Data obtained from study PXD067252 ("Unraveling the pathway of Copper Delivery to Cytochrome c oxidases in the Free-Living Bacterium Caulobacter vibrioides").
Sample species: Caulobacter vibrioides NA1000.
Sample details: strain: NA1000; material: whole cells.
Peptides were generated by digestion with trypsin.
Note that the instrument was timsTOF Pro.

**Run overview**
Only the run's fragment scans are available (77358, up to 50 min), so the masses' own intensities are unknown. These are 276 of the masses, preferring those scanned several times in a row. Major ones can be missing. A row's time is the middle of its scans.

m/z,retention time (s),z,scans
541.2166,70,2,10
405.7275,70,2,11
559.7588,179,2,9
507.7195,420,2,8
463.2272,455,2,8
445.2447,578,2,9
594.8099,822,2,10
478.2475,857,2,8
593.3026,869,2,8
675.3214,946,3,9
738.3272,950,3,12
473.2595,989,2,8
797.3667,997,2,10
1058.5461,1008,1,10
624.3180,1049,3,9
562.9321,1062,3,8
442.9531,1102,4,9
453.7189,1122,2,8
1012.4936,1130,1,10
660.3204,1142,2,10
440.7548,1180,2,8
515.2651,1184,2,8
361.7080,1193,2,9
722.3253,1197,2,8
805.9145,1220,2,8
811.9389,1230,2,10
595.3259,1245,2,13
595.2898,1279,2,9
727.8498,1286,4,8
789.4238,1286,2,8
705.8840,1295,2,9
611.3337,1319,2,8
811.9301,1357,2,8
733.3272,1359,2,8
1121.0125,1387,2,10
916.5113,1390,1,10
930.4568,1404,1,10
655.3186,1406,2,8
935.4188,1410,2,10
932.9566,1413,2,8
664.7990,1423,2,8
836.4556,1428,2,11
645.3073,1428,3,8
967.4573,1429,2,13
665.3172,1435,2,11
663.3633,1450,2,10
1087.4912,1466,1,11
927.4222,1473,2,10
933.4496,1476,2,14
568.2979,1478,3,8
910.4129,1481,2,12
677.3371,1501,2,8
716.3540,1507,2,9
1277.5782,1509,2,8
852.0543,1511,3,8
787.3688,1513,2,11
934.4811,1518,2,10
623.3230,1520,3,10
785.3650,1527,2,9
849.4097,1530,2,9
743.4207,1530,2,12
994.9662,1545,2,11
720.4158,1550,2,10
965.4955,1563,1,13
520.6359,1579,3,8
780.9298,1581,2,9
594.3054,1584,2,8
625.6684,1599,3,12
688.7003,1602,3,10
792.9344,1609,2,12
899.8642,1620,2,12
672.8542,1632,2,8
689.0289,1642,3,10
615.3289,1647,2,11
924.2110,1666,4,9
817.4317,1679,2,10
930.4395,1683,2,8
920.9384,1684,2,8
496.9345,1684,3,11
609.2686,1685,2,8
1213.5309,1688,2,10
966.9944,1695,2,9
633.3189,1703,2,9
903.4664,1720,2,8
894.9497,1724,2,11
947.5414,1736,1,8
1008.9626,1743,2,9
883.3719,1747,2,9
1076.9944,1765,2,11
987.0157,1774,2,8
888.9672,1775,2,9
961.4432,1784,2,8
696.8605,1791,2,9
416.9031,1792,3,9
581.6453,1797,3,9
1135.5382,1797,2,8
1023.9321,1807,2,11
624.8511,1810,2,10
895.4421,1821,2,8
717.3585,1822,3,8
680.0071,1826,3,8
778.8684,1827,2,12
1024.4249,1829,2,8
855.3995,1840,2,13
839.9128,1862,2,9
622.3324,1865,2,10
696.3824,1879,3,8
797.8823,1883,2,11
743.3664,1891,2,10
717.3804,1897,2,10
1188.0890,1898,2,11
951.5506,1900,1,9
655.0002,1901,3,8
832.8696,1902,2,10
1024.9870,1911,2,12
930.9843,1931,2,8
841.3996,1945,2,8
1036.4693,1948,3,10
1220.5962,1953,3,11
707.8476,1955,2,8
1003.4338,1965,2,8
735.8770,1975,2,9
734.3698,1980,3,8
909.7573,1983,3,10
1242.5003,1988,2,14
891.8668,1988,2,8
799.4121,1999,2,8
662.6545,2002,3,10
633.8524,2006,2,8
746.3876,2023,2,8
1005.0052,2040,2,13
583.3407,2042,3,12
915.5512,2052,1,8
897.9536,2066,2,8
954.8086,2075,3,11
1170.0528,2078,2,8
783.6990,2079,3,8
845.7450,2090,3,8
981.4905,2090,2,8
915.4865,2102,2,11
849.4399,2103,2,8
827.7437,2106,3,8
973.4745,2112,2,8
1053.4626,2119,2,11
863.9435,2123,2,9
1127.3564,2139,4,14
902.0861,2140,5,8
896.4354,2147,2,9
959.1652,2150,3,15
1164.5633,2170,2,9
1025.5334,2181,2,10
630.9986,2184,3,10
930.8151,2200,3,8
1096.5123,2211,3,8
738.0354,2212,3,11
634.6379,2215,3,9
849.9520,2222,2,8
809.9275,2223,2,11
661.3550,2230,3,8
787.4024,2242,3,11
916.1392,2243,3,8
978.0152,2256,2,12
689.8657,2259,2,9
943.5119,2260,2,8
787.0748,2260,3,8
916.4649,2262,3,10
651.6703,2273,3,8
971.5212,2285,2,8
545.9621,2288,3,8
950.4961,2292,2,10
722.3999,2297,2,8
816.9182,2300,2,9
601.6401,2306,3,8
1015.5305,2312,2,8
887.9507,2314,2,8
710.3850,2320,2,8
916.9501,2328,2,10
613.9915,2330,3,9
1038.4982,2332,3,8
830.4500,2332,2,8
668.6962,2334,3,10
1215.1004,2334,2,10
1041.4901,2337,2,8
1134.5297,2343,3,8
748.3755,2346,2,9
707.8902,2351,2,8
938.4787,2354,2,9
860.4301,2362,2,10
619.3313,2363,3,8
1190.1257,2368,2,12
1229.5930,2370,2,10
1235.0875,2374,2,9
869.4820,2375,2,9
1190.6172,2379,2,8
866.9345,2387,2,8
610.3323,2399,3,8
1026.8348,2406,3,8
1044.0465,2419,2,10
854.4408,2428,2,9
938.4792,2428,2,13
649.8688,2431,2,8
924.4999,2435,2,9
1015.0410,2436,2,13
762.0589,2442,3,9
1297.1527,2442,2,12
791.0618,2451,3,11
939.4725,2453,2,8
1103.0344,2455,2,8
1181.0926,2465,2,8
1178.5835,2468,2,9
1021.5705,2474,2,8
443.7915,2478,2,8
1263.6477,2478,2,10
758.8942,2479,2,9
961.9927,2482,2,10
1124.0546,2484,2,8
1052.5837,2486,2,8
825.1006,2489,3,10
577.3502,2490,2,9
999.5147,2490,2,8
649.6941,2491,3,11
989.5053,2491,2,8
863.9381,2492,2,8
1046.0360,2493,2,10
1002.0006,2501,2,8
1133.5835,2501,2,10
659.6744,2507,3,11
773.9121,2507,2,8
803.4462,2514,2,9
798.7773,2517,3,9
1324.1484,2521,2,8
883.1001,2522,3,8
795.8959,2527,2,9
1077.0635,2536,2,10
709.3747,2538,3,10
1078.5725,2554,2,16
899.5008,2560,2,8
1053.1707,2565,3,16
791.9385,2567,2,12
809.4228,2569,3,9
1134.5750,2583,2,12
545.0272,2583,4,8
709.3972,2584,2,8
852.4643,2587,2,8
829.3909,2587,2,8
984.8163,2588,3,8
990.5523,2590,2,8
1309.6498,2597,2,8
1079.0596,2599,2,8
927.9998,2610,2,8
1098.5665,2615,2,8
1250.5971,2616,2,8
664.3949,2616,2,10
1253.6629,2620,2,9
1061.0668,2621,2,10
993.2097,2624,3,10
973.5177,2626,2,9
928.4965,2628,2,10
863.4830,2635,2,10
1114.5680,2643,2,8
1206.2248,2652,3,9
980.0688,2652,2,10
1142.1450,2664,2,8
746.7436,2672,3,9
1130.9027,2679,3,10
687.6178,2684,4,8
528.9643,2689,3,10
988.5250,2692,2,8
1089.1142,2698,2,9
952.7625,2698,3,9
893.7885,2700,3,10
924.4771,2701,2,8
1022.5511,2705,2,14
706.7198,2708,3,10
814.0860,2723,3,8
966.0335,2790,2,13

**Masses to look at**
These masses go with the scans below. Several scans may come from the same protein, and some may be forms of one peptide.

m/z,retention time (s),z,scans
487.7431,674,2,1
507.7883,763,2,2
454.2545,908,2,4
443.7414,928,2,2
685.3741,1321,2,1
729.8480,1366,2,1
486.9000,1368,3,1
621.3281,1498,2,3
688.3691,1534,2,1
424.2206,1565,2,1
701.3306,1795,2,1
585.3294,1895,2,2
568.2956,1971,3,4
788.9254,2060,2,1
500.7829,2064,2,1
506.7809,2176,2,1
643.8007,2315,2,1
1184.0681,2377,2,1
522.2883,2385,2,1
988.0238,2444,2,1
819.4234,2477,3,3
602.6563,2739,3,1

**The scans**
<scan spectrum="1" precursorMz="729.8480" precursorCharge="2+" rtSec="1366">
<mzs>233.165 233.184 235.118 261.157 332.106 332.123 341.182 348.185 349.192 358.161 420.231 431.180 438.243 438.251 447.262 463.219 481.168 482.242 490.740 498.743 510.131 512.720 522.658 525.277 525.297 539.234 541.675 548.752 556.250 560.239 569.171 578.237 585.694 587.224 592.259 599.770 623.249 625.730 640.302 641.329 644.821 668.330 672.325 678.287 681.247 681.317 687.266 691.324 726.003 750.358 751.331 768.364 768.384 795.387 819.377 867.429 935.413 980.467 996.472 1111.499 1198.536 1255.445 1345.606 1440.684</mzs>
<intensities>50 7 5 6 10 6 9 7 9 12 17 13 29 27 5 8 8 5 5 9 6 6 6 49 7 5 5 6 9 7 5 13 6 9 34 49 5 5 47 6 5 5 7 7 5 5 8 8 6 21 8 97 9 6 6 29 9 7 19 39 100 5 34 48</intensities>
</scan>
Annotated peaks:
233.17 a2
235.12 int PH
261.16 b2
332.11 int SDE
348.19 b3
420.23 y4-H2O
438.24 y4
463.22 b4
498.74 y9++
525.28 y5
556.25 y10++
592.26 b5
599.77 y11++
640.30 y6
691.32 b6
750.36 y7-H2O
751.33 y7-NH3
768.36 y7
819.38 b7
867.43 y8
996.47 y9
1111.50 y10
1198.54 y11
1345.61 y12
Possible identities: {"LFSDEVQDSPHGK": "99%"}

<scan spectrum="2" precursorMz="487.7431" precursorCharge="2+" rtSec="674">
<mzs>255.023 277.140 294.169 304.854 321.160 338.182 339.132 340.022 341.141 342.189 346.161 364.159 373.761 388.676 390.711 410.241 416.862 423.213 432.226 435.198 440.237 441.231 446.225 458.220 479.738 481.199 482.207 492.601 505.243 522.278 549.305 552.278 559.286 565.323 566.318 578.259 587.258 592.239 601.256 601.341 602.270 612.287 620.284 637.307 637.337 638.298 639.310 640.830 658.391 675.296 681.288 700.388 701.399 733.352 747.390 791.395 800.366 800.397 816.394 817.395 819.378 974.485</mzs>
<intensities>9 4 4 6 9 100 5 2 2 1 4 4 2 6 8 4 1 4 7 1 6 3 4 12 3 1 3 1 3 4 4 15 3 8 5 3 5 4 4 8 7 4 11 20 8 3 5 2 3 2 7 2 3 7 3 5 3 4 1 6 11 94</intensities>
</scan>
Annotated peaks:
277.14 b2-NH3
294.17 b2
321.16 y2-NH3
338.18 y2
423.21 b3
435.20 y3-H2O
505.24 b4-NH3
522.28 b4
552.28 y4
620.28 b5-NH3
637.31 b5
800.37 b6
974.49 precursor
Possible identities: {"RHEVDYR": "98%"}

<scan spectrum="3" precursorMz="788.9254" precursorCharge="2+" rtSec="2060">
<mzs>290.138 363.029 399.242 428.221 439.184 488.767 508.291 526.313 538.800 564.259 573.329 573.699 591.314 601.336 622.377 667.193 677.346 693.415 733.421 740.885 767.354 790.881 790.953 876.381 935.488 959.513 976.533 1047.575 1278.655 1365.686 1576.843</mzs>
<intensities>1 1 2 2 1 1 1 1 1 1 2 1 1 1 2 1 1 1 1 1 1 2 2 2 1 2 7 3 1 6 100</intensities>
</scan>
Annotated peaks:
399.24 b3
488.77 y9++
508.29 y4-NH3
622.38 y5
693.42 y6
733.42 y7-NH3
959.51 y9-NH3
976.53 y9
1047.58 y10
1576.84 precursor
Possible identities: {"VLWMAPEGAPPRPR": "90%"}

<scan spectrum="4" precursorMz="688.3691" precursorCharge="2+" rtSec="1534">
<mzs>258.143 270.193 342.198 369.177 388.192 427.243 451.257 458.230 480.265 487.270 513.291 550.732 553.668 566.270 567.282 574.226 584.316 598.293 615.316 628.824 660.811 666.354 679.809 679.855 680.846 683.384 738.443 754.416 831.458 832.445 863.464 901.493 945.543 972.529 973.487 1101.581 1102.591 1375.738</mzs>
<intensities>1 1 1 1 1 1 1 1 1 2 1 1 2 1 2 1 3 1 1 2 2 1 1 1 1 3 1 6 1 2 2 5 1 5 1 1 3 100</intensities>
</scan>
Annotated peaks:
258.14 y2-H2O
270.19 b2
342.20 b6++
458.23 y4-NH3
584.32 b5
615.32 b11++
666.35 b6-NH3
679.86 precursor-NH3++
683.38 b6
754.42 b7
863.46 y8
901.49 b8
972.53 b9
1375.74 precursor
Possible identities: {"RLNEAVAFAQEK": "99%"}

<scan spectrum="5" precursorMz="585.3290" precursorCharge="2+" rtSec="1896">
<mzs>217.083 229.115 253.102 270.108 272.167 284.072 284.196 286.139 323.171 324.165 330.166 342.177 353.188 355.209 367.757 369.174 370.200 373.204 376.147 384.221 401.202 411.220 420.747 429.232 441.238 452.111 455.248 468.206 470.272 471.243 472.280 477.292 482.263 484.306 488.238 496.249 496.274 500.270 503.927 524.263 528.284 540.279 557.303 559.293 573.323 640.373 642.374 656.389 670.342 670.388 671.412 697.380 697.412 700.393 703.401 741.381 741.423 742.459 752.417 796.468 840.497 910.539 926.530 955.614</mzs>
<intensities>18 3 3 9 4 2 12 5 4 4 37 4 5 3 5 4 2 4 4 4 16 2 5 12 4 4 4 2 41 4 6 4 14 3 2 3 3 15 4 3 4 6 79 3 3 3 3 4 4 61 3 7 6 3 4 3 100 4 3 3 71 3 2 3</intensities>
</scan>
Annotated peaks:
217.08 b2
272.17 y2
284.20 int IVA
286.14 int SPT
330.17 b3
355.21 y3-H2O
411.22 b4-H2O
420.75 y8++
429.23 b4
470.27 y4
477.29 y9++
482.26 b5-H2O
500.27 b5
540.28 y5-NH3
557.30 y5
670.39 y6
700.39 b7
741.42 y7
840.50 y8
Possible identities: {"SEIVALSPTPR": "99%"}

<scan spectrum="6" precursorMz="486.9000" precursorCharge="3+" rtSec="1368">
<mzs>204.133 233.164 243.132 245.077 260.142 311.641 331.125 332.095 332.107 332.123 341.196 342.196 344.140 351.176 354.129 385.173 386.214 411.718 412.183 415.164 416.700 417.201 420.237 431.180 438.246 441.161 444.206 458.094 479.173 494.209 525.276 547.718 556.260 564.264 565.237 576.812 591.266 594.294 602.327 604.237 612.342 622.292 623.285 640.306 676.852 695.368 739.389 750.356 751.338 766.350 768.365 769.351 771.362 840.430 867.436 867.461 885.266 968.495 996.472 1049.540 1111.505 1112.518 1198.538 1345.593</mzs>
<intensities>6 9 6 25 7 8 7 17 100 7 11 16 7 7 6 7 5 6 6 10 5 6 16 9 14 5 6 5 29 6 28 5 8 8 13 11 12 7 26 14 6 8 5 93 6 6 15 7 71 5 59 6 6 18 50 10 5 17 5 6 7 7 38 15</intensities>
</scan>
The same neutral mass as scan 1, in a different charge state and at about the same time. Recurring here: that scan's y6, y7, y8, y9, y10, y10++, y11 and y12.
Annotated peaks:
204.13 y2
233.16 a2
245.08 int DE
331.13 int QDS
332.11 int SDE
341.20 y3
420.24 y4-H2O
431.18 int SDEV
438.25 y4
525.28 y5
556.26 y10++
591.27 y11-NH3++
622.29 y6-H2O
623.29 y6-NH3
640.31 y6
750.36 y7-H2O
751.34 y7-NH3
768.37 y7
867.44 y8
996.47 y9
1111.51 y10
1112.52 y10 M+1
1198.54 y11
1345.59 y12
Possible identities: {"LFSDEVQDSPHGK": "99%"}

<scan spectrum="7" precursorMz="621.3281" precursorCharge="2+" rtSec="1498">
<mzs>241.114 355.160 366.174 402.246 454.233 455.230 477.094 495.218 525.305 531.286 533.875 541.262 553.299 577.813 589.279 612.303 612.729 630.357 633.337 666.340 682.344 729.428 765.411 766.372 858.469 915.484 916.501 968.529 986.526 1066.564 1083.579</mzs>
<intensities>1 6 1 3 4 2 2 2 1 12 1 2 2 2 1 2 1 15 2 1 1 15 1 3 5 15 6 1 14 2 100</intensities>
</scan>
Annotated peaks:
355.16 int PAGE
366.17 b5-H2O
402.25 y3
454.23 int PAGEV
495.22 b6-H2O
531.29 y4
553.30 int PAGEVV
577.81 y11++
612.30 b7
630.36 y5
729.43 y6
858.47 y7
915.48 y8
986.53 y9
1083.58 y10
Possible identities: {"SAPAGEVVEQVR": "99%"}

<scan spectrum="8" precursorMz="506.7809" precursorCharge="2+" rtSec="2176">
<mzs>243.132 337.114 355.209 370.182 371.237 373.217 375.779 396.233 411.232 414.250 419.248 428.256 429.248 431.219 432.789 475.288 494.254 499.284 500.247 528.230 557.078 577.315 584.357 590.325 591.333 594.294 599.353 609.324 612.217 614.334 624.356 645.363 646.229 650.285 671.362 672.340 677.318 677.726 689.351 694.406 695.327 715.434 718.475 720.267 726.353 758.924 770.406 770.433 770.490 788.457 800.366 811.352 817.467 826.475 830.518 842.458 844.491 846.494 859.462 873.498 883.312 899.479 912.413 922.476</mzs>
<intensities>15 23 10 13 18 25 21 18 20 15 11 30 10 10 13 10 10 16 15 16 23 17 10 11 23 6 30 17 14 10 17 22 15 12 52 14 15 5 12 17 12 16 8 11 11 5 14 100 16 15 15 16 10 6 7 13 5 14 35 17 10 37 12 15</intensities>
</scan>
Annotated peaks:
243.13 b2
371.24 y3
614.33 y5
671.36 y6
770.43 y7
899.48 y8
Possible identities: {"LEVGGWPVR": "99%"}

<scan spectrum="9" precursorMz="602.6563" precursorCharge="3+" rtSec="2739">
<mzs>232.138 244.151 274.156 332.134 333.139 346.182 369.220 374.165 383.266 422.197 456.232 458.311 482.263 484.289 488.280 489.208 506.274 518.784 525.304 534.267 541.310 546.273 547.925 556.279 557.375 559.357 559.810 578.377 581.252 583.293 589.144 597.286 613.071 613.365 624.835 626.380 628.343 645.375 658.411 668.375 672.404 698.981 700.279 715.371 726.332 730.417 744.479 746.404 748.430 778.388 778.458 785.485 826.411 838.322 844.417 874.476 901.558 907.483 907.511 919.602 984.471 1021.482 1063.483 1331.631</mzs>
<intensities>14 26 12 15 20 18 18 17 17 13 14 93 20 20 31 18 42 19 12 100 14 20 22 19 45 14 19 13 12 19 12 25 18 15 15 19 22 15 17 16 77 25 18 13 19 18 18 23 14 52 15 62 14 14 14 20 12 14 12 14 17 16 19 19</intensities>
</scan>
Annotated peaks:
232.14 y2
332.13 b3-H2O
383.27 int VLLG
458.31 y4
506.27 y9-NH3++
534.27 b5
557.38 y5
628.34 y11-NH3++
672.40 y6
778.39 b7
785.49 y7
1021.48 b9
1331.63 b12-NH3
Possible identities: {"HPDAIPFENLDVLLGR": "90%"}

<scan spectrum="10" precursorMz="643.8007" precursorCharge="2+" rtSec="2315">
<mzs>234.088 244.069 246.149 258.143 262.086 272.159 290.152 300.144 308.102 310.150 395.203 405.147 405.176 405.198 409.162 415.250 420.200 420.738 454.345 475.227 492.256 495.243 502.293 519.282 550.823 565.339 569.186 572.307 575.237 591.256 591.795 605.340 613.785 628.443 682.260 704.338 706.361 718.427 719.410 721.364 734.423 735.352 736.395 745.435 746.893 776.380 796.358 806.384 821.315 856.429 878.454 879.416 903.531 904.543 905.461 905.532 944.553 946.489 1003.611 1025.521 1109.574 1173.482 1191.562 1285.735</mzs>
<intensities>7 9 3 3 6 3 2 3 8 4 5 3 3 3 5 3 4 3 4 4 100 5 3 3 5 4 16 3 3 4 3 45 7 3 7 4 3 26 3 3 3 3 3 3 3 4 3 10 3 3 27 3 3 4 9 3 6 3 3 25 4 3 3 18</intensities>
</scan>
Annotated peaks:
234.09 a2
262.09 b2
395.20 y3
475.23 y4-NH3
492.26 y4
569.19 b4
605.34 y5
682.26 b5
718.43 y6
878.45 y7
1025.52 y8
Possible identities: {"C[Carbamidomethyl]TFC[Carbamidomethyl]IIPYGR": "90%"}

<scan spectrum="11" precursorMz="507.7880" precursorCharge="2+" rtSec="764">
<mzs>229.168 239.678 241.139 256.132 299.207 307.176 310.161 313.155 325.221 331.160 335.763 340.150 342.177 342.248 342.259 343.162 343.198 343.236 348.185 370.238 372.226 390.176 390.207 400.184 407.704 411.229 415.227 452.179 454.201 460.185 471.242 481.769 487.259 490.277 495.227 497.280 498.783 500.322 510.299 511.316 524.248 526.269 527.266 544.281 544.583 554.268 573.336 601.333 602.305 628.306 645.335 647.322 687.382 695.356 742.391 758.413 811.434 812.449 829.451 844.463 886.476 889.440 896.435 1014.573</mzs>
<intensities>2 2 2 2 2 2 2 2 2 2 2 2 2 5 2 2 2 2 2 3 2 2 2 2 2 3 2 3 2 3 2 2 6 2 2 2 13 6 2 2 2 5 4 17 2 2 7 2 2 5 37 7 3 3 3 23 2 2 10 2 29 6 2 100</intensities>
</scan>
Annotated peaks:
229.17 a3
342.25 a4
343.16 int TGPS
343.20 int GALT
348.19 b8-NH3++
370.24 b4
390.21 y3
415.23 y8++
487.26 y4
498.78 precursor-H2O++
510.30 b6-H2O
526.27 y5-H2O
544.28 y5
628.31 y6-NH3
645.34 y6
758.41 y7
811.43 y8-H2O
829.45 y8
886.48 y9
Possible identities: {"KGALTGPSQR": "99%"}

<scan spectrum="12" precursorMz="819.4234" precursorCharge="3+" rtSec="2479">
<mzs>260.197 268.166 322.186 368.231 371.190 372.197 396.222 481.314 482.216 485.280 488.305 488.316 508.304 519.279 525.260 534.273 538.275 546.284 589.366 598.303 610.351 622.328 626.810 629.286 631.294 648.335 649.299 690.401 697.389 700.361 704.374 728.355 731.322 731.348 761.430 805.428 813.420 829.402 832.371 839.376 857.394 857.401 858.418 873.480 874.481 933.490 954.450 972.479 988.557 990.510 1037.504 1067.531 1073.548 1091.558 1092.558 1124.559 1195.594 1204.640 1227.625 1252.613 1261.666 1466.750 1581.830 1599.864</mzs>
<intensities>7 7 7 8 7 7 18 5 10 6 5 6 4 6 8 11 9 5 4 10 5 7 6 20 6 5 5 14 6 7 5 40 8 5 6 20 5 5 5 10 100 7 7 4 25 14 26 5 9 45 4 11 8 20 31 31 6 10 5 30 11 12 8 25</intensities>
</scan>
Annotated peaks:
260.20 y2
268.17 int PLG
322.19 b3
396.22 int PLGAG
482.22 b4
488.31 y4
525.26 b9-H2O++
534.27 b9++
546.28 y10++
598.30 b11++
622.33 y12-H2O++
626.81 b12++
629.29 b5
690.40 y6
700.36 a6
728.36 b6
805.43 y7
813.42 precursor-H2O+++
829.40 a7
839.38 b7-H2O
857.40 b7
933.49 y8
954.45 b8
990.51 y9
1067.53 b9
1073.55 y10-H2O
1091.56 y10
1124.56 b10
1195.59 b11
1204.64 y11
1252.61 b12
1261.67 y12
1466.75 b14
1581.83 y16-H2O
1599.86 y16
Possible identities: {"HAIC[Carbamidomethyl]FVEPLGAGLTGQDTTDIIK": "99%"}

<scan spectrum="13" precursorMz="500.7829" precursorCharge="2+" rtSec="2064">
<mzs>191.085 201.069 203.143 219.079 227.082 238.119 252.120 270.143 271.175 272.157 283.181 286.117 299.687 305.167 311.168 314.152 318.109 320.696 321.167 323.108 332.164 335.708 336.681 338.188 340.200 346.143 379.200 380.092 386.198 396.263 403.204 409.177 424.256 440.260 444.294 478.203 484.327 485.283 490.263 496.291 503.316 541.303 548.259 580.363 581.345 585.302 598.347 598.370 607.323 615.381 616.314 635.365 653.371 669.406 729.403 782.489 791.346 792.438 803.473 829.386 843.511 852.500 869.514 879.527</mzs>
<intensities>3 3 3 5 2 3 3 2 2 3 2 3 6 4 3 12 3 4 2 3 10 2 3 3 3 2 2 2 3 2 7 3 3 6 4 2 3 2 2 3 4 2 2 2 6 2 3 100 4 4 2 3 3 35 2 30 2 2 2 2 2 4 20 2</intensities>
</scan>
Annotated peaks:
191.09 a2
201.07 b2-H2O
219.08 b2
271.18 y2-NH3
299.69 y6++
314.15 b3-H2O
332.16 b3
403.20 b4
424.26 int PGGVL
444.29 y4
581.35 y6-NH3
598.37 y6
669.41 y7
782.49 y8
852.50 y9-NH3
869.51 y9
Possible identities: {"MSLAPGGVLR": "99%"}

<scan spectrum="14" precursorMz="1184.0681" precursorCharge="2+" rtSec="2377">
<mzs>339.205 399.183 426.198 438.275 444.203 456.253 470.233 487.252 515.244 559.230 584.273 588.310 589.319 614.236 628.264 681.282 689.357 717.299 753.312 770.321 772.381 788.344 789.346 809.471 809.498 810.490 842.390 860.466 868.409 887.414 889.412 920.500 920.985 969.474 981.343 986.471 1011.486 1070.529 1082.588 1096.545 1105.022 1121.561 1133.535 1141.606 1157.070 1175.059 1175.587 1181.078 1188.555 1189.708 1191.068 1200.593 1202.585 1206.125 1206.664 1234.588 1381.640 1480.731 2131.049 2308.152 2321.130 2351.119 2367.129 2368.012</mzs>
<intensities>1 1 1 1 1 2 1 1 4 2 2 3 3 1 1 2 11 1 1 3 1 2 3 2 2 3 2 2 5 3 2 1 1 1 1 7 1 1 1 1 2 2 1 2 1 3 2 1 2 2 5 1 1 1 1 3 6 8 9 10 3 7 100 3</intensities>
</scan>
Annotated peaks:
456.25 y4-H2O
487.25 a6
515.24 b6
584.27 b7-H2O
588.31 y5
689.36 y6
717.30 b8
770.32 b9-H2O
788.34 b9
887.41 b10
986.47 b11
1105.02 y21++
1133.54 b12
1175.06 precursor-H2O++
1234.59 y11
1381.64 y12
1480.73 y13
2367.13 precursor
Possible identities: {"ASADGLSDAVVFNTC[Carbamidomethyl]AVTNEAVR": "90%"}

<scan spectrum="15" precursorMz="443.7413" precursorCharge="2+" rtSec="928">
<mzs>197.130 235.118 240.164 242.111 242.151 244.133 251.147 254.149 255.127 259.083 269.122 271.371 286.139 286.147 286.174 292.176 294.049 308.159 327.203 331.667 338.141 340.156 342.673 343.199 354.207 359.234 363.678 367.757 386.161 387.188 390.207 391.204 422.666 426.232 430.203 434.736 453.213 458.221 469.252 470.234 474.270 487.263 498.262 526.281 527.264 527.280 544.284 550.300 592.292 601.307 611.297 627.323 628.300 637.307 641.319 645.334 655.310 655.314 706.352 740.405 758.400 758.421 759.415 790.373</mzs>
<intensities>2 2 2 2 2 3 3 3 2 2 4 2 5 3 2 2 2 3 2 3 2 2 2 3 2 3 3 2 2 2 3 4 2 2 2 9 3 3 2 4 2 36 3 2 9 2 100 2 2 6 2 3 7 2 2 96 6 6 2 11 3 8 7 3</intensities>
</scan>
Compared with scan 11, this peptide measures about 128.09 Da lighter. Recurring here: that scan's y3, y4, y5, y6 and y7. Moved by the same mass: that scan's b4 to 242.15 (b3 here).
Annotated peaks:
242.15 b3
244.13 y4++
286.17 int ALT
343.20 b4
390.21 y3
434.74 precursor-H2O++
469.25 y4-H2O
470.23 y4-NH3
487.26 y4
526.28 y5-H2O
527.26 y5-NH3
544.28 y5
627.32 y6-H2O
628.30 y6-NH3
645.33 y6
740.41 y7-H2O
758.42 y7
Possible identities: {"GALTGPSQR": "99%"}

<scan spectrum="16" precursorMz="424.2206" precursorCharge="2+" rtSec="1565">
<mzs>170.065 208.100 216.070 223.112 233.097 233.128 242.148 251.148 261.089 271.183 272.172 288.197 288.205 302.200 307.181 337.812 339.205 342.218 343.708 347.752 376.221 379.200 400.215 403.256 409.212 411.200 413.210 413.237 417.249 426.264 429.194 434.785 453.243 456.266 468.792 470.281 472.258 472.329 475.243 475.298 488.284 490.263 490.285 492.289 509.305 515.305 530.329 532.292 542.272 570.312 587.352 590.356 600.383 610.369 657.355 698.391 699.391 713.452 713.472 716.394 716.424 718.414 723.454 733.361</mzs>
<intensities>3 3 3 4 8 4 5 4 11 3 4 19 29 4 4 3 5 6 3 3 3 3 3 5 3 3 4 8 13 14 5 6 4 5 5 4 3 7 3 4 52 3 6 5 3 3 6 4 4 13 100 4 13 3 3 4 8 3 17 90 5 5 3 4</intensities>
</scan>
Annotated peaks:
233.10 a2
261.09 b2
288.21 y2
400.22 y3-NH3
413.24 int VAEL
417.25 y3
470.28 y4-H2O
488.28 y4
587.35 y5
698.39 y6-H2O
716.39 y6
Possible identities: {"MEVAELR": "99%"}

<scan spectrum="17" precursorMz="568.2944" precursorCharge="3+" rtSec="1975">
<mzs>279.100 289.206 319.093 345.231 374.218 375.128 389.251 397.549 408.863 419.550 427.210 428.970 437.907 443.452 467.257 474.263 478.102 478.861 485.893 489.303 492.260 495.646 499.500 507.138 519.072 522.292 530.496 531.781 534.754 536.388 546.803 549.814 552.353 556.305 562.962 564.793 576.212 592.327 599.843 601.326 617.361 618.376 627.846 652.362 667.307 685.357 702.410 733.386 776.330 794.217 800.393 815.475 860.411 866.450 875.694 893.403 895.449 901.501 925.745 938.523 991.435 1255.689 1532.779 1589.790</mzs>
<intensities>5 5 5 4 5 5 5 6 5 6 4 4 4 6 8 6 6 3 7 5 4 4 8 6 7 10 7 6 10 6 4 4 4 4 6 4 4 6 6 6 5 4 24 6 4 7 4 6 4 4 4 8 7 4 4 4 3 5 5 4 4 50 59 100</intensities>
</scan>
Annotated peaks:
389.25 y3
534.75 b10-H2O++
617.36 y5
627.85 y11++
685.36 y12++
1532.78 y13
1589.79 y14
Possible identities: {"IGYDGPREPTLDTLR": "99%"}

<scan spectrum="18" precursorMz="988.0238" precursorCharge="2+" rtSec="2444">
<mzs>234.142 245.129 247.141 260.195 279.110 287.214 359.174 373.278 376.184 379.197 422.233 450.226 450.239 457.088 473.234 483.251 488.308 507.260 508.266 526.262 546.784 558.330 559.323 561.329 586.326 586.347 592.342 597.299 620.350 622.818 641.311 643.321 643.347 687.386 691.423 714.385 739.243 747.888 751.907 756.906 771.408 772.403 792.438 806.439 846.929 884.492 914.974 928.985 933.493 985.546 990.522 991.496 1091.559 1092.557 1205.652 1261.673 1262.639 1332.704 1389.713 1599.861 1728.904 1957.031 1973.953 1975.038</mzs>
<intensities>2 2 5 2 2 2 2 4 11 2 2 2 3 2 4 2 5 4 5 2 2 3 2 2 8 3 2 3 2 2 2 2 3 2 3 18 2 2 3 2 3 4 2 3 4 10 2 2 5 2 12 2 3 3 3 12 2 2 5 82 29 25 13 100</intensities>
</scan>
Compared with scan 12, the neutral mass is about 481.22 Da lighter. Shared peaks include that scan's y2, y4, y8, y9, y10, y12 and y16. Shifted by that mass: scan 12's b6 to 247.14 (b2 here), b7 to 376.18 (b3 here), b8 to 473.23 (b4 here), b9 to 586.33 (b5 here), b10 to 643.35 (b6 here).
Annotated peaks:
247.14 b2
260.20 y2
373.28 y3
376.18 b3
473.23 b4
488.31 y4
558.33 a5
586.33 b5
622.82 y12-NH3++
643.35 b6
714.39 b7
751.91 y15++
771.41 b8
884.49 b9
933.49 y8
985.55 b10
990.52 y9
1091.56 y10
1092.56 y10 M+1
1261.67 y12
1332.70 y13
1389.71 y14
1599.86 y16
1728.90 y17
1975.04 precursor
Possible identities: {"FVEPLGAGLTGQDTTDIIK": "99%"}

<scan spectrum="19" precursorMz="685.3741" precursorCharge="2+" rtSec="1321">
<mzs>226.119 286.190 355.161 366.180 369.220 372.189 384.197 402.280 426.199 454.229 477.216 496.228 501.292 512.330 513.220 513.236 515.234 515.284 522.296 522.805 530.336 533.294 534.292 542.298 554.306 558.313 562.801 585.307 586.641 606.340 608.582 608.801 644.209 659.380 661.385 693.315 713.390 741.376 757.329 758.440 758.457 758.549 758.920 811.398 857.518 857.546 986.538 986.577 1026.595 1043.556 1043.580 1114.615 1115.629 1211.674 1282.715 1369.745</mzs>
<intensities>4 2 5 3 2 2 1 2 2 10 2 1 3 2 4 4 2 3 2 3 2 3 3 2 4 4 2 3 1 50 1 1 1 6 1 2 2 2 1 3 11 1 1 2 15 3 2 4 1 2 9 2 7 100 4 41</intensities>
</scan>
Compared with scan 7, this peptide measures about 128.09 Da heavier. Shifted by that mass: scan 7's y3 to 530.34 (y4 here), y4 to 659.38 (y5 here), y5 to 758.46 (y6 here), y6 to 857.52 (y7 here), y7 to 986.58 (y8 here).
Annotated peaks:
226.12 int PAG
286.19 y2-NH3
355.16 int PAGE
366.18 b5-H2O
402.28 y3
454.23 int PAGEV
512.33 y4-H2O
513.24 b6
522.30 y9++
530.34 y4
606.34 y11++
659.38 y5
758.46 y6
857.52 y7
986.58 y8
1043.58 y9
1114.62 y10
1211.67 y11
1282.72 y12
1369.75 precursor
Possible identities: {"SAPAGEVVEQVRK": "99%"}

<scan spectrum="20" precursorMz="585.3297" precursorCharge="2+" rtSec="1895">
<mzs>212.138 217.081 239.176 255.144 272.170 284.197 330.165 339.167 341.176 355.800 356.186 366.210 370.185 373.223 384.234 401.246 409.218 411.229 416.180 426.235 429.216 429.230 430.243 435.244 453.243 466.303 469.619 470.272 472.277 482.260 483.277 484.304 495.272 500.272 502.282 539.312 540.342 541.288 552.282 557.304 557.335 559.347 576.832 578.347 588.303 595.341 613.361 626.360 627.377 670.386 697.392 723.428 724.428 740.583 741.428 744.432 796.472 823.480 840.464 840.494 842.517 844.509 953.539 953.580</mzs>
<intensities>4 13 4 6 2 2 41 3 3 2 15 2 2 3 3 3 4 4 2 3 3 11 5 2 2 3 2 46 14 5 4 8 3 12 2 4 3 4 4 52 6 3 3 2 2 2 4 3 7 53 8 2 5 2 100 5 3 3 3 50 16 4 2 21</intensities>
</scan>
The same precursor as scan 5 and at about the same time. Recurring here: scan 5's b4, b5, y2, y4, y5, y6, y7 and y8.
Annotated peaks:
217.08 b2
255.14 y2-NH3
272.17 y2
284.20 int IVA
330.17 b3
356.19 y3-NH3
373.22 y3
411.23 b4-H2O
429.23 b4
453.24 y4-NH3
470.27 y4
472.28 a5
482.26 b5-H2O
500.27 b5
557.30 y5
595.34 b6-H2O
613.36 b6
670.39 y6
723.43 y7-H2O
741.43 y7
823.48 y8-NH3
840.49 y8
953.58 y9
Possible identities: {"SEIVALSPTPR": "99%"}

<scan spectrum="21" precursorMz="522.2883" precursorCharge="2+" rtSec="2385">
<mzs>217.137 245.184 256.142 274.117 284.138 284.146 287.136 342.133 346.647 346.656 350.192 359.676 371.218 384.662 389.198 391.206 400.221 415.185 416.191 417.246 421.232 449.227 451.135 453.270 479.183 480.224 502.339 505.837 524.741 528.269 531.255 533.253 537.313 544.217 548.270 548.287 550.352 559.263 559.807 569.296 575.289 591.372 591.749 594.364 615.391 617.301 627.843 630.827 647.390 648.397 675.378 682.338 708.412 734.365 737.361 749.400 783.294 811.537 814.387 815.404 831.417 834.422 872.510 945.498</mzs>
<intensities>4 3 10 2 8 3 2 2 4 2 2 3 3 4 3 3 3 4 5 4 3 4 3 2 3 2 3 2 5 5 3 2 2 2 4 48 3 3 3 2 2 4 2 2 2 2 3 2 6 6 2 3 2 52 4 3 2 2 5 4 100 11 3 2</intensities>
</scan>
Annotated peaks:
284.14 int PW
287.14 y2-NH3
400.22 y3-NH3
417.25 y3
531.26 y4-NH3
548.29 y4
734.37 y5
814.39 y6-NH3
831.42 y6
Possible identities: {"VLPWMIER": "99%"}

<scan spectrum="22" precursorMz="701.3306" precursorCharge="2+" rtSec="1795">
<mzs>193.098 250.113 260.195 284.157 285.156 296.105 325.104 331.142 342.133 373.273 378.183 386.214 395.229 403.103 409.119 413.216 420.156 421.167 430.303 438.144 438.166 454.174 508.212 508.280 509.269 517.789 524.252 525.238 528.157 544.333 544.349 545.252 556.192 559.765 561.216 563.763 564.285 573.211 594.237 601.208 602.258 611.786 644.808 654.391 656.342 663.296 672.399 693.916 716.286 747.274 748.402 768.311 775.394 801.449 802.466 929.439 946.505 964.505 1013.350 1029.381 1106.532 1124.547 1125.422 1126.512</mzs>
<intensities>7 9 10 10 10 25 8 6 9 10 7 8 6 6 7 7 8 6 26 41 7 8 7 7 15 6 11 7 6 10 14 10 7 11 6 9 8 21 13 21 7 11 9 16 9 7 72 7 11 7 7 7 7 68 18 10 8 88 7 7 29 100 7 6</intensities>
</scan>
Annotated peaks:
260.20 y2
285.16 int NGL
413.22 int QNGL
430.30 y4
438.14 b4
544.35 y5
573.21 a5
601.21 b5
672.40 y6
801.45 y7
946.51 y8-H2O
964.51 y8
1029.38 b9
1106.53 y9-H2O
1124.55 y9
1125.42 b10-NH3
Possible identities: {"GGYC[Carbamidomethyl]YEQNGLLK": "99%"}

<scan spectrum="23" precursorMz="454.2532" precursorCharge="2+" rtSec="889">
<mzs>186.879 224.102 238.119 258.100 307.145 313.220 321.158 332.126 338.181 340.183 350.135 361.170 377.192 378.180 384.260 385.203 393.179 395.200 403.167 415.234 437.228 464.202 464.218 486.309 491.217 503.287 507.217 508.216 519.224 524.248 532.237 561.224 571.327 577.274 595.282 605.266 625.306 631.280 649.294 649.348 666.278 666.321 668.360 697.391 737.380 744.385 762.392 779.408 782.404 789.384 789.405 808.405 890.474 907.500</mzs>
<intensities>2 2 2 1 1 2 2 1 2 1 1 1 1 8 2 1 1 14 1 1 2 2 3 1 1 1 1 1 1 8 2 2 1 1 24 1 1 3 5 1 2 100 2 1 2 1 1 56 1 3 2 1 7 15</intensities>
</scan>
Annotated peaks:
313.22 b3
321.16 y2-NH3
332.13 int EGY-H2O
338.18 y2
350.14 int EGY
377.19 y3-H2O
378.18 y3-NH3
384.26 b4
395.20 y3
507.22 y4-NH3
524.25 y4
577.27 y5-H2O
595.28 y5
649.29 y6-NH3
666.32 y6
762.39 y7-NH3
779.41 y7
907.50 precursor
Possible identities: {"KLAAEGYR": "99%"}

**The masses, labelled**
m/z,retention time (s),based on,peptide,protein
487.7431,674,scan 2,RHEVDYR,Thioesterase (A0A0H3CAX7)
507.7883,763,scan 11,KGALTGPSQR,rbfA
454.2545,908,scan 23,KLAAEGYR,tRNA 2-methylthioadenosine synthase-like protein (A0A0H3CEE4)
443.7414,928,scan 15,GALTGPSQR,rbfA
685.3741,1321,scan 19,SAPAGEVVEQVRK,tRNA 2-methylthioadenosine synthase-like protein (A0A0H3CEE4)
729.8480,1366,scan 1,LFSDEVQDSPHGK,Arylamine N-acetyltransferase (A0A0H3C732)
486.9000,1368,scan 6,LFSDEVQDSPHGK,Arylamine N-acetyltransferase (A0A0H3C732)
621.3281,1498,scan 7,SAPAGEVVEQVR,tRNA 2-methylthioadenosine synthase-like protein (A0A0H3CEE4)
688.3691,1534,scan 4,RLNEAVAFAQEK,Zinc metalloprotease (A0A0H3C5H5)
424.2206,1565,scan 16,MEVAELR,Uncharacterized protein (A0A0H3C9N2)
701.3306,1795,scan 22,GGYC[Carbamidomethyl]YEQNGLLK,Arylamine N-acetyltransferase (A0A0H3C732)
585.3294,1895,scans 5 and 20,SEIVALSPTPR,Zinc metalloprotease (A0A0H3C5H5)
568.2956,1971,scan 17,IGYDGPREPTLDTLR,Arylamine N-acetyltransferase (A0A0H3C732)
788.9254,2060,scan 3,VLWMAPEGAPPRPR,Arylamine N-acetyltransferase (A0A0H3C732)
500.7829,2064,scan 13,MSLAPGGVLR,Zinc metalloprotease (A0A0H3C5H5)
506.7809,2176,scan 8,LEVGGWPVR,Zinc metalloprotease (A0A0H3C5H5)
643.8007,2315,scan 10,C[Carbamidomethyl]TFC[Carbamidomethyl]IIPYGR,tRNA 2-methylthioadenosine synthase-like protein (A0A0H3CEE4)
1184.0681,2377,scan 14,ASADGLSDAVVFNTC[Carbamidomethyl]AVTNEAVR,tRNA 2-methylthioadenosine synthase-like protein (A0A0H3CEE4)
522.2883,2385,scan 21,VLPWMIER,Thioesterase (A0A0H3CAX7)
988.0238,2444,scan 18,FVEPLGAGLTGQDTTDIIK,rbfA
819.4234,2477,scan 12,HAIC[Carbamidomethyl]FVEPLGAGLTGQDTTDIIK,rbfA
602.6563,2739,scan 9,HPDAIPFENLDVLLGR,Arylamine N-acetyltransferase (A0A0H3C732)

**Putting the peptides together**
- Scans 1, 3, 6, 9, 17 and 22: 5 peptides of Arylamine N-acetyltransferase (CCNA_01634, A0A0H3C732). These scans cover residues 18-32, 38-53, 72-83, 100-113 and 144-156 of its 283 residues.
- Scans 2 and 21: 2 peptides of Thioesterase (CCNA_02592, A0A0H3CAX7). These scans cover residues 64-70 and 127-134 of its 139 residues.
- Scans 4, 5, 8, 13 and 20: 4 peptides of Zinc metalloprotease (CCNA_00251, A0A0H3C5H5). These scans cover residues 15-23, 42-64 and 79-88 of its 239 residues.
- Scans 7, 10, 14, 19 and 23: 5 peptides of tRNA 2-methylthioadenosine synthase-like protein (CCNA_03798, A0A0H3CEE4). These scans cover residues 54-76, 173-182 and 187-206 of its 443 residues.
- Scans 11, 12, 15 and 18: 4 peptides of Ribosome-binding factor A (rbfA, B8GWZ3). These scans cover residues 9-18 and 62-84 of its 149 residues.